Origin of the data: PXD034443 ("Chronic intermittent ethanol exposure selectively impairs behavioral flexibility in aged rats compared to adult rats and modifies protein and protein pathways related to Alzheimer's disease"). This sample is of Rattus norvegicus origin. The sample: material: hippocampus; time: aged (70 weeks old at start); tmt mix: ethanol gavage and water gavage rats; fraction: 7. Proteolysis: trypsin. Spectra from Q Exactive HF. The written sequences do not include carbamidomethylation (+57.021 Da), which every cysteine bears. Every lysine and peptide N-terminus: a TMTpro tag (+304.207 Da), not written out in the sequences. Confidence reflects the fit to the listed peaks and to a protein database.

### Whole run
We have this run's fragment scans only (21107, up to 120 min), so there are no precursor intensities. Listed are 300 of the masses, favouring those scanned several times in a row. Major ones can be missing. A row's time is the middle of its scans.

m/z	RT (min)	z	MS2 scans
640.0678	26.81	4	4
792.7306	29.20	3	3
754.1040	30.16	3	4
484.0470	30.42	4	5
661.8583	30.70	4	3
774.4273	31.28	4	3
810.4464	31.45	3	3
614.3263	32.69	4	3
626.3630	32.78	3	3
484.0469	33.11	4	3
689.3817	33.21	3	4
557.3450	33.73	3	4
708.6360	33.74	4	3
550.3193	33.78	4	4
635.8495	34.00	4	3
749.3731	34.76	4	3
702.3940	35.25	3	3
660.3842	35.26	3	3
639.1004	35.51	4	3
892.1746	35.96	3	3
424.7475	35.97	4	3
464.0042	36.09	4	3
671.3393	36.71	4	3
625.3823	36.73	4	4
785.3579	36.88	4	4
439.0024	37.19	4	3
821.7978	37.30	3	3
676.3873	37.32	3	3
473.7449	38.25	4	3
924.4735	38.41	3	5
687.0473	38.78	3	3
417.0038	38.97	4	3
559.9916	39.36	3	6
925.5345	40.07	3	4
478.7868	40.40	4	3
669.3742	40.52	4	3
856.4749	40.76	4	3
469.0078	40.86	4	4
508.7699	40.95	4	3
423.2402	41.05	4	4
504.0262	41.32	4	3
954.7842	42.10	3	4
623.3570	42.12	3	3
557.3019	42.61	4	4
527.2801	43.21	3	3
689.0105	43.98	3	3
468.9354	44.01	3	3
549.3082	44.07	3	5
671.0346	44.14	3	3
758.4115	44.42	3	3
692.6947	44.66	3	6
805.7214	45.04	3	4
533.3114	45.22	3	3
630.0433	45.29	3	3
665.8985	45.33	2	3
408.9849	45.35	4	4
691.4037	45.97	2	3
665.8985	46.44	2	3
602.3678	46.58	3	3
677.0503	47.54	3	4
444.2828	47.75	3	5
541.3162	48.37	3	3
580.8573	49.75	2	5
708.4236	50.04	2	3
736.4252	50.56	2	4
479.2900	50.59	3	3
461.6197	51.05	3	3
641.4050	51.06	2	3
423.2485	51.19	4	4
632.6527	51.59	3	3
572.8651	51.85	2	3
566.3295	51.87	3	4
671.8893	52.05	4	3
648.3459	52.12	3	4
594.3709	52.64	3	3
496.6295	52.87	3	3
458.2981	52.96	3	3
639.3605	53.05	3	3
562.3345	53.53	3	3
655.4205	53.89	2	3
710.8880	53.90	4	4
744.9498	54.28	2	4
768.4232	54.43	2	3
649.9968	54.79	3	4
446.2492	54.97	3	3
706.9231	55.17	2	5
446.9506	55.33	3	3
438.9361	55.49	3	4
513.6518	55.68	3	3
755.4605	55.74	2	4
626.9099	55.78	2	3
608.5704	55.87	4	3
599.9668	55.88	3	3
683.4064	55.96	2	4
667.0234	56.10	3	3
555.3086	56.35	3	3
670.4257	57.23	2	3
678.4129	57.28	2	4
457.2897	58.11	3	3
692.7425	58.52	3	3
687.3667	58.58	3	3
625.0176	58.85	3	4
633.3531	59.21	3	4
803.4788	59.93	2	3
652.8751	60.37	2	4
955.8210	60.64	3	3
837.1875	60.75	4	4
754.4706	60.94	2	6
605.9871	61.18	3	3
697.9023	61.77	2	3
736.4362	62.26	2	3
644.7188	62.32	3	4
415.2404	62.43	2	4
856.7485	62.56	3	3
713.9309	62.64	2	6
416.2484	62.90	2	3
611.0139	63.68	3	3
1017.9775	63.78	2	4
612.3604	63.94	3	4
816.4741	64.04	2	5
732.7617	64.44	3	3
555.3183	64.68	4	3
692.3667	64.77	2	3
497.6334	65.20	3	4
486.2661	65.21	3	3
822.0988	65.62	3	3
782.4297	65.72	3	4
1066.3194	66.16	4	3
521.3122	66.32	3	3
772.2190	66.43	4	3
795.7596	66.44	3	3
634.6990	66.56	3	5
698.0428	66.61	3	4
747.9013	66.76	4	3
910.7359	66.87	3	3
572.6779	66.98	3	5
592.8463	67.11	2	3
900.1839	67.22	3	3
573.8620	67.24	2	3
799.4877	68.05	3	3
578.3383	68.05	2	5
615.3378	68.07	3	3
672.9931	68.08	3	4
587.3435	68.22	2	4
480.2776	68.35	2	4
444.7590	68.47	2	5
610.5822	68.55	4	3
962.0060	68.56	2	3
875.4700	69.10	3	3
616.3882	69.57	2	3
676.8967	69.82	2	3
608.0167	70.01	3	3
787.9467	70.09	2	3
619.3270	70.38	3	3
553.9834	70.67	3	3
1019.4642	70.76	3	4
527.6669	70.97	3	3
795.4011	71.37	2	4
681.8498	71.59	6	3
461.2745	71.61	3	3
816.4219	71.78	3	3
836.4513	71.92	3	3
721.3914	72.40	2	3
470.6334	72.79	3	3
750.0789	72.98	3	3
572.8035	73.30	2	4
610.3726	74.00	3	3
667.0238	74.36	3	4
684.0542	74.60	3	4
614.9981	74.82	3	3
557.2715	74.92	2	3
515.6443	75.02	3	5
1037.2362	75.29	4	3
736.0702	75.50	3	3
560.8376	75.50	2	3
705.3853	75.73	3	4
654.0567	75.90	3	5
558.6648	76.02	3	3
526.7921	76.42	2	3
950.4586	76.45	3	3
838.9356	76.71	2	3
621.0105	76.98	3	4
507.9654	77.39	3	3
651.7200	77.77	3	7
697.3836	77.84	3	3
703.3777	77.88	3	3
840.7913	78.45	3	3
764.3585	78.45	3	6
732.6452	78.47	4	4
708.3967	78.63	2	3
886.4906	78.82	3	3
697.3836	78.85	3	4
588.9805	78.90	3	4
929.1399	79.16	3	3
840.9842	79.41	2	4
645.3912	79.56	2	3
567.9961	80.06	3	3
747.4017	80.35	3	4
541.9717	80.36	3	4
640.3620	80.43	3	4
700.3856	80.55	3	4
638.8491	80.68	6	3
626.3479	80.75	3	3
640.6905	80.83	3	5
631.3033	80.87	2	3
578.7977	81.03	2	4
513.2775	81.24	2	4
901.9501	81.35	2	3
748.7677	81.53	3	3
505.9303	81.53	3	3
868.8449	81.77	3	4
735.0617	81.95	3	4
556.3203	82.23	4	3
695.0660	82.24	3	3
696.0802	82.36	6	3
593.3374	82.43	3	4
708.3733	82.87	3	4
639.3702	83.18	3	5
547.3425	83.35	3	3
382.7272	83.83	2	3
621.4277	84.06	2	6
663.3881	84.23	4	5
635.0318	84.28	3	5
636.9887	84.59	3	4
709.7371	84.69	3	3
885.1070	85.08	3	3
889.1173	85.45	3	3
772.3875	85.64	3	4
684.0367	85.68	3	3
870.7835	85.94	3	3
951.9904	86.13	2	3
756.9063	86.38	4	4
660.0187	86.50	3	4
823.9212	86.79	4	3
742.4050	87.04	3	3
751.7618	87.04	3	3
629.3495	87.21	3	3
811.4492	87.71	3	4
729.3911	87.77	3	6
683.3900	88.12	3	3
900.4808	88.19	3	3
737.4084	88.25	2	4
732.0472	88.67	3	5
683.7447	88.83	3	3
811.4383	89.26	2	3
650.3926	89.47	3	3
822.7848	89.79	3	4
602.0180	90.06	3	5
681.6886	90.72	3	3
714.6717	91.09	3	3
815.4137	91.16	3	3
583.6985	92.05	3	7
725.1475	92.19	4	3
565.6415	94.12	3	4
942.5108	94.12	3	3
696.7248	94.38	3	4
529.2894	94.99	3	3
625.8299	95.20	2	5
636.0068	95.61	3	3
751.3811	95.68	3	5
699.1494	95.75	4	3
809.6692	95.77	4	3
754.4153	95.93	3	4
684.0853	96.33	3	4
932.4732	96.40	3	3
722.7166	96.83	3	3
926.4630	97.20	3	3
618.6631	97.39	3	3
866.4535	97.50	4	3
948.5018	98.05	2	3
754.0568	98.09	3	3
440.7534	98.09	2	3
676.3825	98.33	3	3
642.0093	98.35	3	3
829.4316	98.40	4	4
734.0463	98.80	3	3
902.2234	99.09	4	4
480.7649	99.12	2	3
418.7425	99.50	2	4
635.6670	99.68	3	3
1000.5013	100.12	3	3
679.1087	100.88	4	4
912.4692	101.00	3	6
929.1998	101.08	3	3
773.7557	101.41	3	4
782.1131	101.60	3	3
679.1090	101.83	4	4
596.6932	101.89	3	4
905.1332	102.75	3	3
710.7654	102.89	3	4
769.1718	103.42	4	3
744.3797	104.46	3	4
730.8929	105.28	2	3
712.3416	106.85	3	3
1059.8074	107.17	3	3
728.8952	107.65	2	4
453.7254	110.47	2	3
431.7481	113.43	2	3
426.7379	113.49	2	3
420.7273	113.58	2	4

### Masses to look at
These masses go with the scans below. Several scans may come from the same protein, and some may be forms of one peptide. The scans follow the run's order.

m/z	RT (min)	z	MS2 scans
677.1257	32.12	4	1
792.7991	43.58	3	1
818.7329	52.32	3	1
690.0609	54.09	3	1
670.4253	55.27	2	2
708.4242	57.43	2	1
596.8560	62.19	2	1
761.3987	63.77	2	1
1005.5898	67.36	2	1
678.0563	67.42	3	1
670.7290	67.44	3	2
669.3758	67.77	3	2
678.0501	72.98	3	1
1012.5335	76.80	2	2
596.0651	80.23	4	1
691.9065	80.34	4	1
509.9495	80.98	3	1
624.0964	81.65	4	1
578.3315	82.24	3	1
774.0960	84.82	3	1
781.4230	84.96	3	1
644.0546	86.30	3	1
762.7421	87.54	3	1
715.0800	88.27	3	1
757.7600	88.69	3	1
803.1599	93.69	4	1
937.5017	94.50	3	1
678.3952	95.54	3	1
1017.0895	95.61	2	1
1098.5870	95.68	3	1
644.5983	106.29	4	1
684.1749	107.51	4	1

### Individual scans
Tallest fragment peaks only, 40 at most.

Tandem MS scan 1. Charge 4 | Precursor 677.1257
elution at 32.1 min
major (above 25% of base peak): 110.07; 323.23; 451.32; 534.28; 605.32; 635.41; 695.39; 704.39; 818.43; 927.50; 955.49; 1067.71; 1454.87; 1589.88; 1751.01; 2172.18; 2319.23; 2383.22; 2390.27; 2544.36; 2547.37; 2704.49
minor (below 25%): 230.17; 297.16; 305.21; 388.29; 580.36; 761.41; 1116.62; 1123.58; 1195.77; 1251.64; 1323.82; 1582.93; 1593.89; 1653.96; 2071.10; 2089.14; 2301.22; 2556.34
Labelled peaks: y1 (451.32), y3 (635.41), y4 (1067.71), y5 (1195.77), y6 (1323.82), y7 (1454.87), y8 (1582.93), y9 (1653.96), y10 (1751.01), b2 (534.28), b3 (605.32), b4 (704.39), b5 (761.41), b6 (818.43), b7 (955.49), b9 (1123.58), b10 (1251.64), b14 (2071.10), a7 (927.50), int PAQ (297.16), immonium H (110.07), tag ion (305.21)
Peptide matches:
1) NDAVGGHPAQMQQKPSK, 90%
From: Consortin, connexin sorting protein (Cnst, A0A8I5ZKG8)

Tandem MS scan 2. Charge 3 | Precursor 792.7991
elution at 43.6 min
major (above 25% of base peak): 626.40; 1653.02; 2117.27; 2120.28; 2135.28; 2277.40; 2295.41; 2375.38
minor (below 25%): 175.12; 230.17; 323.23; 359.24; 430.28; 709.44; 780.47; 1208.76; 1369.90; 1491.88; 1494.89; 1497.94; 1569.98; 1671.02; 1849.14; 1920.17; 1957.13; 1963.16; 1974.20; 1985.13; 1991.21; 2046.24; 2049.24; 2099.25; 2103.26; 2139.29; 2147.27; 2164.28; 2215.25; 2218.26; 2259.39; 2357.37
Labelled peaks: y1 (175.12), y3 (359.24), y4 (430.28), y6 (626.40), b4 (1369.90), b6 (1569.98), y7-H3PO4 (709.44), y8-H3PO4 (780.47), b7-H3PO4 (1653.02), b9-H3PO4 (1849.14), b10-H3PO4 (1920.17), b11-H3PO4 (1991.21)
Peptide matches:
1) KKAEEAT[+79.9663]PVAALR, 99%
From: Erythrocyte membrane protein band 4.1-like 3 (Epb41l3, A6KF70)

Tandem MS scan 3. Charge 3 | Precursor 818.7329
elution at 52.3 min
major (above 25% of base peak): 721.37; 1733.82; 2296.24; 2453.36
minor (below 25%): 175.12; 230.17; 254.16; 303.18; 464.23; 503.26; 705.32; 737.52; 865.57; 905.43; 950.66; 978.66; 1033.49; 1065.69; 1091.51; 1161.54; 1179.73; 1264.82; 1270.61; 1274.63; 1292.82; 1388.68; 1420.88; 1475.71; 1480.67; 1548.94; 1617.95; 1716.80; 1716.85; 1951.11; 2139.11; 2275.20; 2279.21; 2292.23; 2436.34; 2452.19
Labelled peaks: y1 (175.12), y3 (464.23), y9 (1091.51), y12 (1480.67), y14 (1733.82), b4 (721.37), y14-NH3 (1716.80), int PR (254.16)
Peptide matches:
1) EATDPRPYEAENAIESW[+15.9949]R, 40%
From: F-actin-capping protein subunit alpha-2 (Capza2, Q3T1K5), if the peptide is right

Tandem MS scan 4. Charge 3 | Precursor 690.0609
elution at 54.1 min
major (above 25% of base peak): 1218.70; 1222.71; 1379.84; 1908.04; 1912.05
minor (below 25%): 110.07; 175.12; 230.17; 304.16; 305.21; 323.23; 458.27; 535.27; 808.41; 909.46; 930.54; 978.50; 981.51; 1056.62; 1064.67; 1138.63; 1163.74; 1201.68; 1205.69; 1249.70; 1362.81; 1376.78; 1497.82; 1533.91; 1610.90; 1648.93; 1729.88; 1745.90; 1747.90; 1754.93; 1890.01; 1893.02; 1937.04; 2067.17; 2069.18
Labelled peaks: y1 (175.12), y4 (458.27), y8 (930.54), y11 (1533.91), y12 (1648.93), b2 (535.27), b5 (1138.63), b8 (1497.82), b9 (1610.90), tag ion (305.21)
Peptide matches:
1) DDNGKPYVLPSVR, 90%
From: Aspartate aminotransferase, mitochondrial (Got2, P00507)

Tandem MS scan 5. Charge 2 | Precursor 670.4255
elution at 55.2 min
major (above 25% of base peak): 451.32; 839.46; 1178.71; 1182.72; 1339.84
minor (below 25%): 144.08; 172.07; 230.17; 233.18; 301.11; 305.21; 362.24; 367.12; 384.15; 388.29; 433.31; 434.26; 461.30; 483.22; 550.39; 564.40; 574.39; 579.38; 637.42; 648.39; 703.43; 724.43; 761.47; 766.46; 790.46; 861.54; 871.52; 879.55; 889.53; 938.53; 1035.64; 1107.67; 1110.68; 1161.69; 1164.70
Labelled peaks: y1 (451.32), y2 (550.39), y3 (637.42), y4 (766.46), y5 (879.55), b1 (362.24), b2 (461.30), b3 (574.39), b4 (703.43), b5 (790.46), b6 (889.53), y5-H2O (861.54), b6-H2O (871.52), a2 (433.31), p (1339.84), tag ion (305.21)
Peptide matches:
1) GVLESVK, 99%
From: Rho GTPase-activating protein 5 (Arhgap5, A6HBI5)

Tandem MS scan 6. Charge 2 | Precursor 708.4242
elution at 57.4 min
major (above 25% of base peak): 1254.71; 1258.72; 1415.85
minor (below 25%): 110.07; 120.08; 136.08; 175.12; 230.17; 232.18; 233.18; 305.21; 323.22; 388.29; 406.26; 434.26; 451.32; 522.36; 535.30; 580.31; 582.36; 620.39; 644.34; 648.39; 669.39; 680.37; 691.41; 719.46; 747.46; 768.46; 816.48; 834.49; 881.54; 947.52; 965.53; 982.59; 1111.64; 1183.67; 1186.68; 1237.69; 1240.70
Labelled peaks: y1 (451.32), y2 (582.36), y3 (669.39), y4 (768.46), y5 (881.54), y6 (982.59), b1 (434.26), b2 (535.30), b3 (648.39), b4 (747.46), b5 (834.49), b6 (965.53), b5-H2O (816.48), b6-H2O (947.52), a1 (406.26), a3 (620.39), a4 (719.46), p (1415.85), tag ion (305.21)
Peptide matches:
1) ETLVSMK, 99%
From: HECT and RLD domain containing E3 ubiquitin protein ligase family member 1 (Herc1, A0A0G2JTT6)

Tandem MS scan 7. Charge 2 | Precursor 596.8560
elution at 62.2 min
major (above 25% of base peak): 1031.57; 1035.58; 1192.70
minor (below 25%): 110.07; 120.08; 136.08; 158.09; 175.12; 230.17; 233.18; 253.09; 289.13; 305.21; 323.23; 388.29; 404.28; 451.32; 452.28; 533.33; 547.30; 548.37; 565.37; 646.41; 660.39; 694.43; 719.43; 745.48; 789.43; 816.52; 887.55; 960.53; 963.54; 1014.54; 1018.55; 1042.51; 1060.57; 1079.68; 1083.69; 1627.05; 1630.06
Labelled peaks: y1 (175.12), y5 (547.30), y6 (660.39), y7 (789.43), b1 (404.28), b2 (533.33), b3 (646.41), b4 (745.48), b5 (816.52), b6 (887.55), y1-NH3 (158.09), y2-NH3 (289.13), p (1192.70), tag ion (305.21)
Peptide matches:
1) VEIVAAMR, 99%
From: Carboxyl-terminal PDZ ligand of neuronal nitric oxide synthase protein (Nos1ap, O54960)

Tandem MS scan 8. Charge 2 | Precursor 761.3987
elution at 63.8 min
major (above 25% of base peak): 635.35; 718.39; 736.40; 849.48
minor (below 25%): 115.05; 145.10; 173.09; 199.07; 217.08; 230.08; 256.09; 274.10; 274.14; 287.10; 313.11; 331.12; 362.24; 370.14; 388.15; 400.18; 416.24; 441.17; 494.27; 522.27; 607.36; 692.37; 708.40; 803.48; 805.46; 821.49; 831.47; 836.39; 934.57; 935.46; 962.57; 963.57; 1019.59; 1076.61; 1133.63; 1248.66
Labelled peaks: no assignments
Peptide matches: unknown

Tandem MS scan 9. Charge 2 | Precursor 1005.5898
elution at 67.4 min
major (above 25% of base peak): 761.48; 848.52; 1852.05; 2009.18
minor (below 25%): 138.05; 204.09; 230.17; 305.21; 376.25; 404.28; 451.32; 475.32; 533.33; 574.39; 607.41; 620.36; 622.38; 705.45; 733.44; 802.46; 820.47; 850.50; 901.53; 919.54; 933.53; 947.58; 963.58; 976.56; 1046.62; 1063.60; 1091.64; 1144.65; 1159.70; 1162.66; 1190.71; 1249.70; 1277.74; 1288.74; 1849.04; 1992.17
Labelled peaks: y1 (451.32), y3 (607.41), y5 (761.48), y6 (848.52), y7 (947.58), y9 (1091.64), y10 (1190.71), y11 (1277.74), b1 (404.28), b2 (533.33), b3 (620.36), b4 (733.44), b5 (820.47), b6 (919.54), b7 (976.56), b8 (1063.60), b9 (1162.66), b10 (1249.70), b5-H2O (802.46), b6-H2O (901.53), b9-H2O (1144.65), a4 (705.45), tag ion (305.21)
Peptide matches:
1) VESISVGSVSPGGVK, 99%
From: Erythrocyte membrane protein band 4.1-like 3 (Epb41l3, A6KF70)

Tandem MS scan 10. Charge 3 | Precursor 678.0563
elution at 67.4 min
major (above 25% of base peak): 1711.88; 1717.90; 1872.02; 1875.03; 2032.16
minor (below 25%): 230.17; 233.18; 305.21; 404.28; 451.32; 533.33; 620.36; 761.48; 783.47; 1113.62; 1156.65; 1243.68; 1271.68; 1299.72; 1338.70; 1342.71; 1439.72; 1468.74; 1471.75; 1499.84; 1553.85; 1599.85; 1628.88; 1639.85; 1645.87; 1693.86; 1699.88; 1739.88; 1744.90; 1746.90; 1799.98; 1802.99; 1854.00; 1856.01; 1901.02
Labelled peaks: no assignments
Peptide matches: no confident match

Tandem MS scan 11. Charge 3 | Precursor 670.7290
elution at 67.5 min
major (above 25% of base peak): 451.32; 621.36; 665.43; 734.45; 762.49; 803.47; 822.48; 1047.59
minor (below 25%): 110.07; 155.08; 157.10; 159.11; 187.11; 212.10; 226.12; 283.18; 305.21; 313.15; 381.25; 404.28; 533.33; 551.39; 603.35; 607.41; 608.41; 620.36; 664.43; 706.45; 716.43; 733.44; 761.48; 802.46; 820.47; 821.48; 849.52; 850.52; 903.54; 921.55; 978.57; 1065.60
The same neutral mass as scan 9, in a different charge state and at about the same time. The peaks in common include scan 9's b1, b2, b3, b4, b5, y1, y3 and y5.
Labelled peaks: y1 (451.32), y3 (607.41), y4 (664.43), y5 (761.48), y5++ (381.25), b1 (404.28), b2 (533.33), b3 (620.36), b4 (733.44), b5 (820.47), b5-H2O (802.46), int PGG (212.10), tag ion (305.21)
Peptide matches:
1) VESISVGSVSPGGVK, 99%
From: Erythrocyte membrane protein band 4.1-like 3 (Epb41l3, A6KF70)

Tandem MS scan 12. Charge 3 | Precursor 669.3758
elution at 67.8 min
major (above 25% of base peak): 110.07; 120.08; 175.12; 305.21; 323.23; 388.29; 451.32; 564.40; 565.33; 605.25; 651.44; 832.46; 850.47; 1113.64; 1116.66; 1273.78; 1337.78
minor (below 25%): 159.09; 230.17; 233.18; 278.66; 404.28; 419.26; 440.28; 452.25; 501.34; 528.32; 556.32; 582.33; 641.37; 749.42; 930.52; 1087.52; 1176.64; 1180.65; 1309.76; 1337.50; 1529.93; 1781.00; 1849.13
Labelled peaks: no assignments
Peptide matches: unassigned

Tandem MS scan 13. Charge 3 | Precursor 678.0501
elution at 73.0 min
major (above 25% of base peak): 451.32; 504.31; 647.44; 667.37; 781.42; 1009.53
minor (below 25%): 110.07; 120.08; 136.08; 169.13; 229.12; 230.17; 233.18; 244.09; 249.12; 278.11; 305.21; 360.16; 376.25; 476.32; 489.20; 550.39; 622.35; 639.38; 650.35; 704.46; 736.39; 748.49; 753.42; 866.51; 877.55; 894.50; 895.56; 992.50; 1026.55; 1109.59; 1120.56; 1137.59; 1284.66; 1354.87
Labelled peaks: y1 (451.32), y2 (550.39), y3 (647.44), y4 (748.49), y5 (895.56), b1 (376.25), b2 (504.31), b3 (667.37), b4 (781.42), b5 (894.50), b6 (1009.53), b7 (1137.59), b8 (1284.66), y5-H2O (877.55), b3-NH3 (650.35), b6-NH3 (992.50), b7-NH3 (1120.56), a2 (476.32), a3 (639.38), a4 (753.42), a5 (866.51), a7 (1109.59), int LD (229.12), int DQ (244.09), int FT (249.12), int YN (278.11), immonium F (120.08), immonium Y (136.08), tag ion (305.21)
Peptide matches:
1) AQYNLDQFTPVK, 99%
From: F-actin-capping protein subunit alpha-2 (Capza2, Q3T1K5)

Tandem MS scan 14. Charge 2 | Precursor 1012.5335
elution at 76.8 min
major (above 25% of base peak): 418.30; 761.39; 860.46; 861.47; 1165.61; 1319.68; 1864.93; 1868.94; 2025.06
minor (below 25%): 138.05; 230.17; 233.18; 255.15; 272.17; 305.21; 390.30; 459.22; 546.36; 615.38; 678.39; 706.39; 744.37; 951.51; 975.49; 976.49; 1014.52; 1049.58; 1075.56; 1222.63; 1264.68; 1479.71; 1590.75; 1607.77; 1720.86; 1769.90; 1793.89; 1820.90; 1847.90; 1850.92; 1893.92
Labelled peaks: y2 (272.17), y7 (761.39), y8 (860.46), y9 (975.49), b1 (418.30), b2 (546.36), b3 (706.39), b6 (1049.58), y2-NH3 (255.15), y7-NH3 (744.37), a1 (390.30), a3 (678.39), int PFVD (459.22), tag ion (305.21)
Peptide matches:
1) LQCPFVDVPAGTYPR, 99%
From: Rho GTPase-activating protein 5 (Arhgap5, A6HBI5)

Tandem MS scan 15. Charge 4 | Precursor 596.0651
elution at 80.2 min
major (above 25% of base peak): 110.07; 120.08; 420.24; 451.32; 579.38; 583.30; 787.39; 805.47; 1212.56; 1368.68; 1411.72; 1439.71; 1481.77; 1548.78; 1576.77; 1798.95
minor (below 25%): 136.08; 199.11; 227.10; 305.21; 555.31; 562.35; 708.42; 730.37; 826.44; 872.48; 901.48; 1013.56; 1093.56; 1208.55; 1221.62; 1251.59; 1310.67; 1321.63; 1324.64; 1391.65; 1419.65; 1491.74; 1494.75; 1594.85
Labelled peaks: y1 (451.32), y2 (579.38), y3 (708.42), y4 (805.47), y6 (1093.56), y7 (1221.62), y8 (1368.68), y9 (1481.77), y10 (1594.85), y11++ (826.44), y12 (1798.95), b1 (420.24), b2 (583.30), b3 (730.37), b4 (787.39), b6 (1013.56), b9 (1439.71), b10 (1576.77), y2-NH3 (562.35), a2 (555.31), a9 (1411.72), a10 (1548.78), int PE-CO (199.11), int PE (227.10), immonium H (110.07), immonium F (120.08), immonium Y (136.08), tag ion (305.21)
Peptide matches:
1) DYFGLIFQEHPEQK with a sodium ion in place of a proton (+21.982 Da); the site is not settled, 90%
From: Erythrocyte membrane protein band 4.1-like 2 (Epb41l2, A0A0G2K162)

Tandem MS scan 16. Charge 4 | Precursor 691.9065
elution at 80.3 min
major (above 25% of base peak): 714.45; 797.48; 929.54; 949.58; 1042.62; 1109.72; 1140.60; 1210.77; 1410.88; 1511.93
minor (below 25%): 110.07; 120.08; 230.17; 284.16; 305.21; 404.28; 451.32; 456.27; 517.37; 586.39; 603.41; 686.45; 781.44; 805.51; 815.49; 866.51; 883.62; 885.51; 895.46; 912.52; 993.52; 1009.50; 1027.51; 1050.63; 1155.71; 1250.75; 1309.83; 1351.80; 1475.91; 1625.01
Labelled peaks: y1 (451.32), y2 (883.62), y4 (1109.72), y5 (1210.77), y6 (1309.83), y7 (1410.88), y8 (1511.93), y9 (1625.01), b1 (404.28), b2 (517.37), b6 (1027.51), b7 (1140.60), b3-H3PO4 (586.39), b4-H3PO4 (714.45), b5-H3PO4 (815.49), b5-H2O (895.46), b6-H3PO4 (929.54), b6-H2O (1009.50), b7-H3PO4 (1042.62), b8-H3PO4 (1155.71), tag ion (305.21)
Peptide matches:
1) VIS[+79.9663]QTNLITTVTPEKK, 98%
From: Erythrocyte membrane protein band 4.1-like 3 (Epb41l3, A6KF70)

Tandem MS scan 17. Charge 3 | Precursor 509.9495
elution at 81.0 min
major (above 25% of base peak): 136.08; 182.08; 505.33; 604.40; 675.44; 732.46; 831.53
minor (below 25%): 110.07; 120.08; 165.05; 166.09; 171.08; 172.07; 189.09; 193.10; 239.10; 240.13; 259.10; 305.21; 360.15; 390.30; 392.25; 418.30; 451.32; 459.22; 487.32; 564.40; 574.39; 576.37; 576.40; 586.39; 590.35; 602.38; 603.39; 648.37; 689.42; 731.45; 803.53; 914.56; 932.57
Labelled peaks: y1 (182.08), y2 (239.10), b1 (418.30), b2 (505.33), b3 (604.40), b4 (675.44), b5 (732.46), b6 (831.53), b7 (932.57), b2-H2O (487.32), b3-H2O (586.39), b7-H2O (914.56), a1 (390.30), a3 (576.40), a6 (803.53), int TS-H2O (171.08), int GN (172.07), int TS (189.09), int SGN (259.10), int TSGN (360.15), immonium Y (136.08), tag ion (305.21)
Peptide matches:
1) ISVAGVTSGNVGY, 99%
From: Aspartate aminotransferase, mitochondrial (Got2, P00507)

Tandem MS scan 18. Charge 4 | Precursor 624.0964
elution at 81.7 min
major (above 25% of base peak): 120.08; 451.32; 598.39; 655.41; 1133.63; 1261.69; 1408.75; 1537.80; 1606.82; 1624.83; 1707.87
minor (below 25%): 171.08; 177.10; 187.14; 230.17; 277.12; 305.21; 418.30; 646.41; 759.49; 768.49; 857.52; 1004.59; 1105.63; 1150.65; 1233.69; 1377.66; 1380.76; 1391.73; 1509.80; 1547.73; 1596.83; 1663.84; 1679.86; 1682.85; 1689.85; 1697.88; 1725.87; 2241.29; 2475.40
Labelled peaks: y1 (451.32), y2 (598.39), y3 (655.41), y4 (768.49), b1 (418.30), b5 (857.52), b6 (1004.59), b7 (1133.63), b8 (1261.69), b9 (1408.75), b10 (1537.80), b11 (1624.83), b12 (1725.87), b9-NH3 (1391.73), b11-H2O (1606.82), b12-H2O (1707.87), a7 (1105.63), a8 (1233.69), a9 (1380.76), a10 (1509.80), a11 (1596.83), a12 (1697.88), int EF (277.12), immonium F (120.08), tag ion (305.21)
Peptide matches:
1) IRPGEFEQFESTIGFK, 99%
From: Erythrocyte membrane protein band 4.1-like 3 (Epb41l3, A6KF70)

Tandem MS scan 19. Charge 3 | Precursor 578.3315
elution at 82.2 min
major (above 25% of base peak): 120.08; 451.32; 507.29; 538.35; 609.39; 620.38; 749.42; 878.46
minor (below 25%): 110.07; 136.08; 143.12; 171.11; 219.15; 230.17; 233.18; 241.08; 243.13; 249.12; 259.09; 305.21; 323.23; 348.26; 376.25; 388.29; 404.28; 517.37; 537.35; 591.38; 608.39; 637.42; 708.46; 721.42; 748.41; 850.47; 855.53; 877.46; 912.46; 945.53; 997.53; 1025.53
Labelled peaks: y1 (451.32), y2 (538.35), y3 (609.39), y4 (708.46), y5 (855.53), b1 (376.25), b2 (507.29), b3 (620.38), b4 (749.42), b5 (878.46), b6 (1025.53), y3-H2O (591.38), a1 (348.26), a4 (721.42), a5 (850.47), a6 (997.53), int VA-CO (143.12), int VA (171.11), int EE-H2O (241.08), int IE (243.13), int EE (259.09), immonium F (120.08), tag ion (305.21)
Peptide matches:
1) AMIEEFVASK, 99%
From: DNA-binding protein SMUBP-2 (Ighmbp2, Q9EQN5)

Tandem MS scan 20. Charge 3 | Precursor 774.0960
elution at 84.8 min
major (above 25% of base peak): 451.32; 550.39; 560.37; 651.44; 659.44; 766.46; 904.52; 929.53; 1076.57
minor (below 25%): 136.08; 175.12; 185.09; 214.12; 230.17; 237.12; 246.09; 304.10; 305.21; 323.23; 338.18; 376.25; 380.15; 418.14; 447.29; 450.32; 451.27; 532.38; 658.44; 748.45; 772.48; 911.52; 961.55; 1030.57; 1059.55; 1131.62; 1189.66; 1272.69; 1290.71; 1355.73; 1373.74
Labelled peaks: y1 (451.32), y2 (550.39), y3 (651.44), y4 (766.46), y5 (929.53), y6 (1030.57), y7 (1131.62), b1 (376.25), b2 (447.29), b3 (560.37), b4 (659.44), b6 (904.52), b7 (961.55), b8 (1076.57), b9 (1189.66), b10 (1290.71), y4-H2O (748.45), y5-H2O (911.52), b8-NH3 (1059.55), b10-H2O (1272.69), b11-H2O (1373.74), a3 (532.38), int VN (214.12), int NM (246.09), int MGD (304.10), int TYD (380.15), int NMGD (418.14), immonium Y (136.08), tag ion (305.21)
Peptide matches:
1) AALVNMGDLTTYDTVK, 99%
From: Mitochondrial uncoupling protein 4 (Slc25a27, A6JJ30)

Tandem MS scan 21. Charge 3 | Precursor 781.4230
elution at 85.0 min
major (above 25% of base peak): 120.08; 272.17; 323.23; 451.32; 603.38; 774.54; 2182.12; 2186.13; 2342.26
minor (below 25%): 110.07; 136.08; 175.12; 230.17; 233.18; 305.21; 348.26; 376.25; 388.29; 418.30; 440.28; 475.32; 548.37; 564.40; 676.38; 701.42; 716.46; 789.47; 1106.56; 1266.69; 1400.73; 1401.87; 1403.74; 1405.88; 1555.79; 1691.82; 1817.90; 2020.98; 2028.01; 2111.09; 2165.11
Labelled peaks: y1 (451.32), y8 (1266.69), b1 (376.25), b13 (1691.82), a1 (348.26), p (2342.26), immonium Y (136.08), tag ion (305.21)
Peptide matches:
1) AALVNMGDLTTYDTVK + a sodium ion in place of a proton (+21.982 Da) (site open), 30%
From: Mitochondrial uncoupling protein 4 (Slc25a27, A6JJ30), if the peptide is right

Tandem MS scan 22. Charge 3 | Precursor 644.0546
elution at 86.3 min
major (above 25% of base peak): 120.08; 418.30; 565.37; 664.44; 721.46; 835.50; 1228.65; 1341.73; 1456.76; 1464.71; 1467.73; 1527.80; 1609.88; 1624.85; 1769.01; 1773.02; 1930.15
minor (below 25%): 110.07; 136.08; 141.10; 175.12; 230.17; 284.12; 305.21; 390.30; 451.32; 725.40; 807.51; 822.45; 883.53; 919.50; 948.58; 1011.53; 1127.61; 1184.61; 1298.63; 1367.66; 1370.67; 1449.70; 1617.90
Labelled peaks: no assignments
Peptide matches: not identified

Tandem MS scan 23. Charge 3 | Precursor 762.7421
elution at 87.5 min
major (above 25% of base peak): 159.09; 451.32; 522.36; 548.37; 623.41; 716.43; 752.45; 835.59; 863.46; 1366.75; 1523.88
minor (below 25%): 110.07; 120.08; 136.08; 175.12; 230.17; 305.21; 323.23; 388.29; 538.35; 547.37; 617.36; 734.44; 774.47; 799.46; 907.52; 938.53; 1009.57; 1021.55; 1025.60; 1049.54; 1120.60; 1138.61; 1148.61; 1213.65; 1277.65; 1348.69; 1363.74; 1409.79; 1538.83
Labelled peaks: y1 (451.32), y2 (522.36), y3 (623.41), y4 (752.45), y5 (938.53), y6 (1009.57), y7 (1138.61), b4 (716.43), b5 (863.46), b6 (1049.54), b7 (1148.61), b8 (1277.65), b9 (1348.69), y4-H2O (734.44), y7-H2O (1120.60), b5-CH4SO (799.46), b8-CH4SO (1213.65), a6 (1021.55), immonium W (159.09), tag ion (305.21)
Peptide matches:
1) IPSNM[+15.9949]WVEAWETAK, 99%
From: Rab3 GTPase-activating protein catalytic subunit (Fragments) (Rab3gap1, P69735)

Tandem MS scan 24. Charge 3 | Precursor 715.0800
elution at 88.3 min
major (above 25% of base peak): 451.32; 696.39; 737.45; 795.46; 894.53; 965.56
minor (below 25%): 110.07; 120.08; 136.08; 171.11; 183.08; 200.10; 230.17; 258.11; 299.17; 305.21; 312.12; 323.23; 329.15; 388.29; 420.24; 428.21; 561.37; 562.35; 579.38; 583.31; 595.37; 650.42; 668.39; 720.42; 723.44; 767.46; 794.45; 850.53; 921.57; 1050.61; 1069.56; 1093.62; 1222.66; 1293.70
Labelled peaks: y1 (451.32), y2 (579.38), y3 (650.42), y4 (737.45), y5 (850.53), y6 (921.57), y7 (1050.61), b1 (420.24), b2 (583.31), b3 (696.39), b4 (795.46), b5 (894.53), b6 (965.56), b7 (1093.62), b8 (1222.66), b9 (1293.70), y2-H2O (561.37), y2-NH3 (562.35), y4-NH3 (720.42), a3 (668.39), a4 (767.46), int VA (171.11), int AQ (200.10), int QE (258.11), int VAQ (299.17), int AQE (329.15), int VAQE (428.21), immonium Y (136.08), tag ion (305.21)
Peptide matches:
1) DYLVVAQEALSAQK, 99%
From: WW and C2 domain containing 1 (Wwc1, A0ABK0L144)

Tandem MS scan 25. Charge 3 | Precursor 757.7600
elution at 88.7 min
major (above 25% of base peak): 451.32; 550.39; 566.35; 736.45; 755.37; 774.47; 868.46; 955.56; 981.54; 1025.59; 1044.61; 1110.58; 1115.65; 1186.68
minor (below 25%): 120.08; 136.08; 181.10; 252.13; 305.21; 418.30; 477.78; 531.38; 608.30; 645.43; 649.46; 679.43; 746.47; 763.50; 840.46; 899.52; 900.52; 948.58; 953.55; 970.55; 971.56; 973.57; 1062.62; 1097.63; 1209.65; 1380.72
Labelled peaks: y1 (451.32), y2 (550.39), y3 (649.46), y4 (763.50), y6 (948.58), y7 (1062.62), b3 (608.30), b4 (755.37), b5 (868.46), b6 (981.54), b7 (1110.58), b8 (1209.65), b10 (1380.72), y4-NH3 (746.47), a5 (840.46), immonium F (120.08), tag ion (305.21)
Peptide matches:
1) MGDFLIEVNGQNVVK, 99%
From: SH3 and multiple ankyrin repeat domains protein 1 (Shank1, Q9WV48)

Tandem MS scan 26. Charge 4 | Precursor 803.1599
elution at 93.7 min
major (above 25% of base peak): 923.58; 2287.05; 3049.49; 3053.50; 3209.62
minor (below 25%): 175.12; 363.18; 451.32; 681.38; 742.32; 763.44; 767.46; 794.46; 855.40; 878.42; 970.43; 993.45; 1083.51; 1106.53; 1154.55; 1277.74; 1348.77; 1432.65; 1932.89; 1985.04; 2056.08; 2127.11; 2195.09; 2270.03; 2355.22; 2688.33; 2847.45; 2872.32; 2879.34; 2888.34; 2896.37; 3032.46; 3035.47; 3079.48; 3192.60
Labelled peaks: no assignments
Peptide matches: unidentified

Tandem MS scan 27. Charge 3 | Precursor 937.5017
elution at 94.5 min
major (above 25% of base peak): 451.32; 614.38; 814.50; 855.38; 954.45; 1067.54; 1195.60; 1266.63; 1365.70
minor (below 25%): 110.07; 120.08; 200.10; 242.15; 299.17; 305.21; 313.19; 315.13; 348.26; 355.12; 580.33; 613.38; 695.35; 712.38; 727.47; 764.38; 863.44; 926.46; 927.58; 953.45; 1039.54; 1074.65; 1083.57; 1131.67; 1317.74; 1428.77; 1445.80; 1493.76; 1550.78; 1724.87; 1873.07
Labelled peaks: y1 (451.32), y2 (614.38), y3 (727.47), y4 (814.50), y5 (927.58), y6 (1074.65), y7 (1131.67), y9 (1317.74), y10 (1445.80), b3 (580.33), b4 (695.35), b5 (855.38), b6 (954.45), b7 (1067.54), b8 (1195.60), b9 (1266.63), b10 (1365.70), b11 (1493.76), b12 (1550.78), y10-NH3 (1428.77), a6 (926.46), a7 (1039.54), int QA (200.10), int IQ (242.15), int QAV (299.17), int IQA (313.19), int QGE (315.13), immonium F (120.08), tag ion (305.21)
Peptide matches:
1) SSTDCVIQAVQGEGFLSLYK, 99%
From: Mitochondrial uncoupling protein 4 (Slc25a27, A6JJ30)

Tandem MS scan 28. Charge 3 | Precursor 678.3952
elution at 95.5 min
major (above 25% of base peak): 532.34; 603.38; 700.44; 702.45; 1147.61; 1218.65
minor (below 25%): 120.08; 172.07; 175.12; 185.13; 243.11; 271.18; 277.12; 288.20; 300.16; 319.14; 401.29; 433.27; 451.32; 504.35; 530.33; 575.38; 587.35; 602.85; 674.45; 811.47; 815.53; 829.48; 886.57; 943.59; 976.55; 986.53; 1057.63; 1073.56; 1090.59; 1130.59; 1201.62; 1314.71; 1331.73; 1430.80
Labelled peaks: y1 (175.12), y2 (288.20), y3 (401.29), y4 (530.33), y5 (587.35), y6 (700.44), y7 (829.48), y8 (976.55), y9 (1090.59), y10 (1147.61), y11 (1218.65), y12 (1331.73), y13 (1430.80), b1 (433.27), b2 (532.34), b3 (603.38), b4 (702.45), b5 (815.53), b6 (886.57), b7 (943.59), b8 (1057.63), y2-NH3 (271.18), y7-H2O (811.47), y9-NH3 (1073.56), y10-NH3 (1130.59), y11-NH3 (1201.62), y12-NH3 (1314.71), a2 (504.35), a3 (575.38), a4 (674.45), int GN (172.07), int IA (185.13), int AGN (243.11), int FE (277.12), int ELG (300.16), int GNF (319.14), immonium F (120.08)
Peptide matches:
1) QVAVIAGNFELGELIR, 99%
From: SH3 and multiple ankyrin repeat domains protein 1 (Shank1, Q9WV48)

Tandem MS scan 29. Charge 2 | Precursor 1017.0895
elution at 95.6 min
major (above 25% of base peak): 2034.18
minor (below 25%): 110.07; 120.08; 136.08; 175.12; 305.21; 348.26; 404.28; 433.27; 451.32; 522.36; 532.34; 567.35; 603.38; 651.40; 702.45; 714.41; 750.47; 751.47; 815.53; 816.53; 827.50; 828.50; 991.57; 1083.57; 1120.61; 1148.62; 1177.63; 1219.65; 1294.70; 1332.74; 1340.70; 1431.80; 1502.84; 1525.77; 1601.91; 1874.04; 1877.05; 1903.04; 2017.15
Same neutral mass as scan 28, in a different charge state and at about the same time. Recurring here: scan 28's b1, b2, b3, b4, b5 and y1.
Labelled peaks: y1 (175.12), b1 (433.27), b2 (532.34), b3 (603.38), b4 (702.45), b5 (815.53), immonium F (120.08), tag ion (305.21)
Peptide matches:
1) QVAVIAGNFELGELIR, 90%
From: SH3 and multiple ankyrin repeat domains protein 1 (Shank1, Q9WV48)

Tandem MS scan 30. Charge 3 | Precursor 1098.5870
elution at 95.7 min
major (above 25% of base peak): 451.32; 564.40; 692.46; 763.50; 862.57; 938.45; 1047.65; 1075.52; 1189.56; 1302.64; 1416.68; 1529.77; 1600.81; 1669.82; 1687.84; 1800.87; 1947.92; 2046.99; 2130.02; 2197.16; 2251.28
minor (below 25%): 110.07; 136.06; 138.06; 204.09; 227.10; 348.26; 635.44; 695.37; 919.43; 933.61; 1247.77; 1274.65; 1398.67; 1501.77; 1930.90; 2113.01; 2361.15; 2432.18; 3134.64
Labelled peaks: y1 (451.32), y2 (564.40), y3 (635.44), y4 (692.46), y5 (763.50), y6 (862.57), y7 (933.61), y8 (1047.65), y10 (1247.77), b3 (695.37), b5 (938.45), b6 (1075.52), b7 (1189.56), b8 (1302.64), b9 (1416.68), b10 (1529.77), b11 (1600.81), b12 (1687.84), b14 (1947.92), b15 (2046.99), b18 (2361.15), b19 (2432.18), b9-H2O (1398.67), b12-H2O (1669.82), b13-H2O (1800.87), b14-NH3 (1930.90), b16-H2O (2130.02), a8 (1274.65), a10 (1501.77), immonium H (110.07)
Peptide matches:
1) QFDQDHNINLASMEVTVNAVAGALK, 99%
From: Rho GTPase-activating protein 5 (Arhgap5, A6HBI5)

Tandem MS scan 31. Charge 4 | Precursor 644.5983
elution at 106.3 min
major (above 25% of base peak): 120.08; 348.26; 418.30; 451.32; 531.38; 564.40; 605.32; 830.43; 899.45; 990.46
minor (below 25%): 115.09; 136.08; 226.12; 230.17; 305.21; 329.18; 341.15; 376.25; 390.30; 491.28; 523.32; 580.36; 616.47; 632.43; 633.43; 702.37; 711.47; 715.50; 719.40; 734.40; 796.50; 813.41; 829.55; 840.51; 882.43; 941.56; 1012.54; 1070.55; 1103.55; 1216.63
Labelled peaks: y1 (451.32), y2 (564.40), y3 (711.47), y4 (840.51), y5 (941.56), b1 (376.25), b2 (491.28), b3 (605.32), b4 (702.37), b5 (830.43), b6 (990.46), b7 (1103.55), b8 (1216.63), b5-NH3 (813.41), a1 (348.26), int PQ (226.12), immonium F (120.08), tag ion (305.21)
Peptide matches:
1) ADNPQCLLGDFVTEFLK, 99%
From: Rab3 GTPase-activating protein catalytic subunit (Fragments) (Rab3gap1, P69735)

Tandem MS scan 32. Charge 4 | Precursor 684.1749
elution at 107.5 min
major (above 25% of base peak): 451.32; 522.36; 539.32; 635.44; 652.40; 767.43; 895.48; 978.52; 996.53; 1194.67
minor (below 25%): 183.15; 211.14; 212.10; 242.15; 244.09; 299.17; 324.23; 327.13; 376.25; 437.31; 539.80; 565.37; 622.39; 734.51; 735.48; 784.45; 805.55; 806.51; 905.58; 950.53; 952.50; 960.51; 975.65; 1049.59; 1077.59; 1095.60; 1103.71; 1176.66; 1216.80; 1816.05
Labelled peaks: y1 (451.32), y2 (522.36), y3 (635.44), y4 (734.51), y5 (805.55), y7 (975.65), y8 (1103.71), y9 (1216.80), b1 (376.25), b2 (539.32), b3 (652.40), b4 (767.43), b5 (895.48), b6 (996.53), b7 (1095.60), b8 (1194.67), b14 (1816.05), b6-H2O (978.52), b7-H2O (1077.59), b8-H2O (1176.66), int PI-CO (183.15), int PI (211.14), int LQ (242.15), int DQ (244.09), int LQG (299.17), int PIL (324.23), int PILL (437.31), int PILLQ (565.37), int PILLQG (622.39)
Peptide matches:
1) AYLDQTVVPILLQGLAVLAK, 99%
From: Protein dpy-30 homolog (Dpy30, Q8K3E7)

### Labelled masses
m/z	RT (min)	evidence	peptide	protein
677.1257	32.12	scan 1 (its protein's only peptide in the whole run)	NDAVGGHPAQMQQKPSK	Cnst (rests on one peptide)
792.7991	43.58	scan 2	KKAEEAT[+79.9663]PVAALR	Epb41l3
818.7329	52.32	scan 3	EATDPRPYEAENAIESW[+15.9949]R (only a guess)	Capza2, if the peptide is right
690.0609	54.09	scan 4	DDNGKPYVLPSVR	Got2
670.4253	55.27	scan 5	GVLESVK	Arhgap5
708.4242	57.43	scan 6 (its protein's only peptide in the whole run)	ETLVSMK	Herc1 (rests on one peptide)
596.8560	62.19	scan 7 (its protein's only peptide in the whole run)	VEIVAAMR	Nos1ap (rests on one peptide)
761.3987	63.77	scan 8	unknown	-
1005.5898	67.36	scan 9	VESISVGSVSPGGVK	Epb41l3
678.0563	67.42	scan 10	unknown	-
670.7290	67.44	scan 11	VESISVGSVSPGGVK	Epb41l3
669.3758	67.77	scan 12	unknown	-
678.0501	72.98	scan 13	AQYNLDQFTPVK	Capza2
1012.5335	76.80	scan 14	LQCPFVDVPAGTYPR	Arhgap5
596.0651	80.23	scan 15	DYFGLIFQEHPEQK, carrying a sodium ion in place of a proton (+21.982 Da) at an undetermined site	Epb41l2
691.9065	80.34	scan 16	VIS[+79.9663]QTNLITTVTPEKK	Epb41l3
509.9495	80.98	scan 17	ISVAGVTSGNVGY	Got2
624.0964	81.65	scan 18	IRPGEFEQFESTIGFK	Epb41l3
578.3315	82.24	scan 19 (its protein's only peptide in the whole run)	AMIEEFVASK	Ighmbp2 (rests on one peptide)
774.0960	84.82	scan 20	AALVNMGDLTTYDTVK	Slc25a27
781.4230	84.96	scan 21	AALVNMGDLTTYDTVK with a sodium ion in place of a proton (+21.982 Da); the site is not settled (only a guess)	Slc25a27, if the peptide is right
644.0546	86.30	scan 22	unknown	-
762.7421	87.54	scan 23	IPSNM[+15.9949]WVEAWETAK	Rab3gap1
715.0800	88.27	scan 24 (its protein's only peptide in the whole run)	DYLVVAQEALSAQK	Wwc1 (rests on one peptide)
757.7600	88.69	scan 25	MGDFLIEVNGQNVVK	Shank1
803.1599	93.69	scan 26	unknown	-
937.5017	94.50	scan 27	SSTDCVIQAVQGEGFLSLYK	Slc25a27
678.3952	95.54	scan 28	QVAVIAGNFELGELIR	Shank1
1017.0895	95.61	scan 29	QVAVIAGNFELGELIR	Shank1
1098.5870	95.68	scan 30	QFDQDHNINLASMEVTVNAVAGALK	Arhgap5
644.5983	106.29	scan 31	ADNPQCLLGDFVTEFLK	Rab3gap1
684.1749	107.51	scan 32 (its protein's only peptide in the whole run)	AYLDQTVVPILLQGLAVLAK	Dpy30 (rests on one peptide)

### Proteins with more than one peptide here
- Scans 2, 9, 11, 16 and 18: 4 peptides of Erythrocyte membrane protein band 4.1-like 3 (Epb41l3, A6KF70). These scans cover residues 354-369, 479-494, 507-519 and 971-985 of its 1105 residues.
- Scans 4 and 17: 2 peptides of Aspartate aminotransferase, mitochondrial (Got2, P00507). These scans cover residues 69-81 and 408-420 of its 430 residues.
- Scans 5, 14 and 30: 3 peptides of Rho GTPase-activating protein 5 (Arhgap5, A6HBI5). These scans cover residues 725-739, 752-758 and 1312-1336 of its 1503 residues.
- Scans 20 and 27: 2 peptides of Mitochondrial uncoupling protein 4 (Slc25a27, A6JJ30). These scans cover residues 199-214 and 271-290 of its 322 residues. Scan 21 may belong here too.
- Scans 23 and 31: 2 peptides of Rab3 GTPase-activating protein catalytic subunit (Fragments) (Rab3gap1, P69735). These scans cover residues 112-128 and 525-538 of its 775 residues.
- Scans 25, 28 and 29: 2 peptides of SH3 and multiple ankyrin repeat domains protein 1 (Shank1, Q9WV48). These scans cover residues 385-400 and 718-732 of its 2167 residues.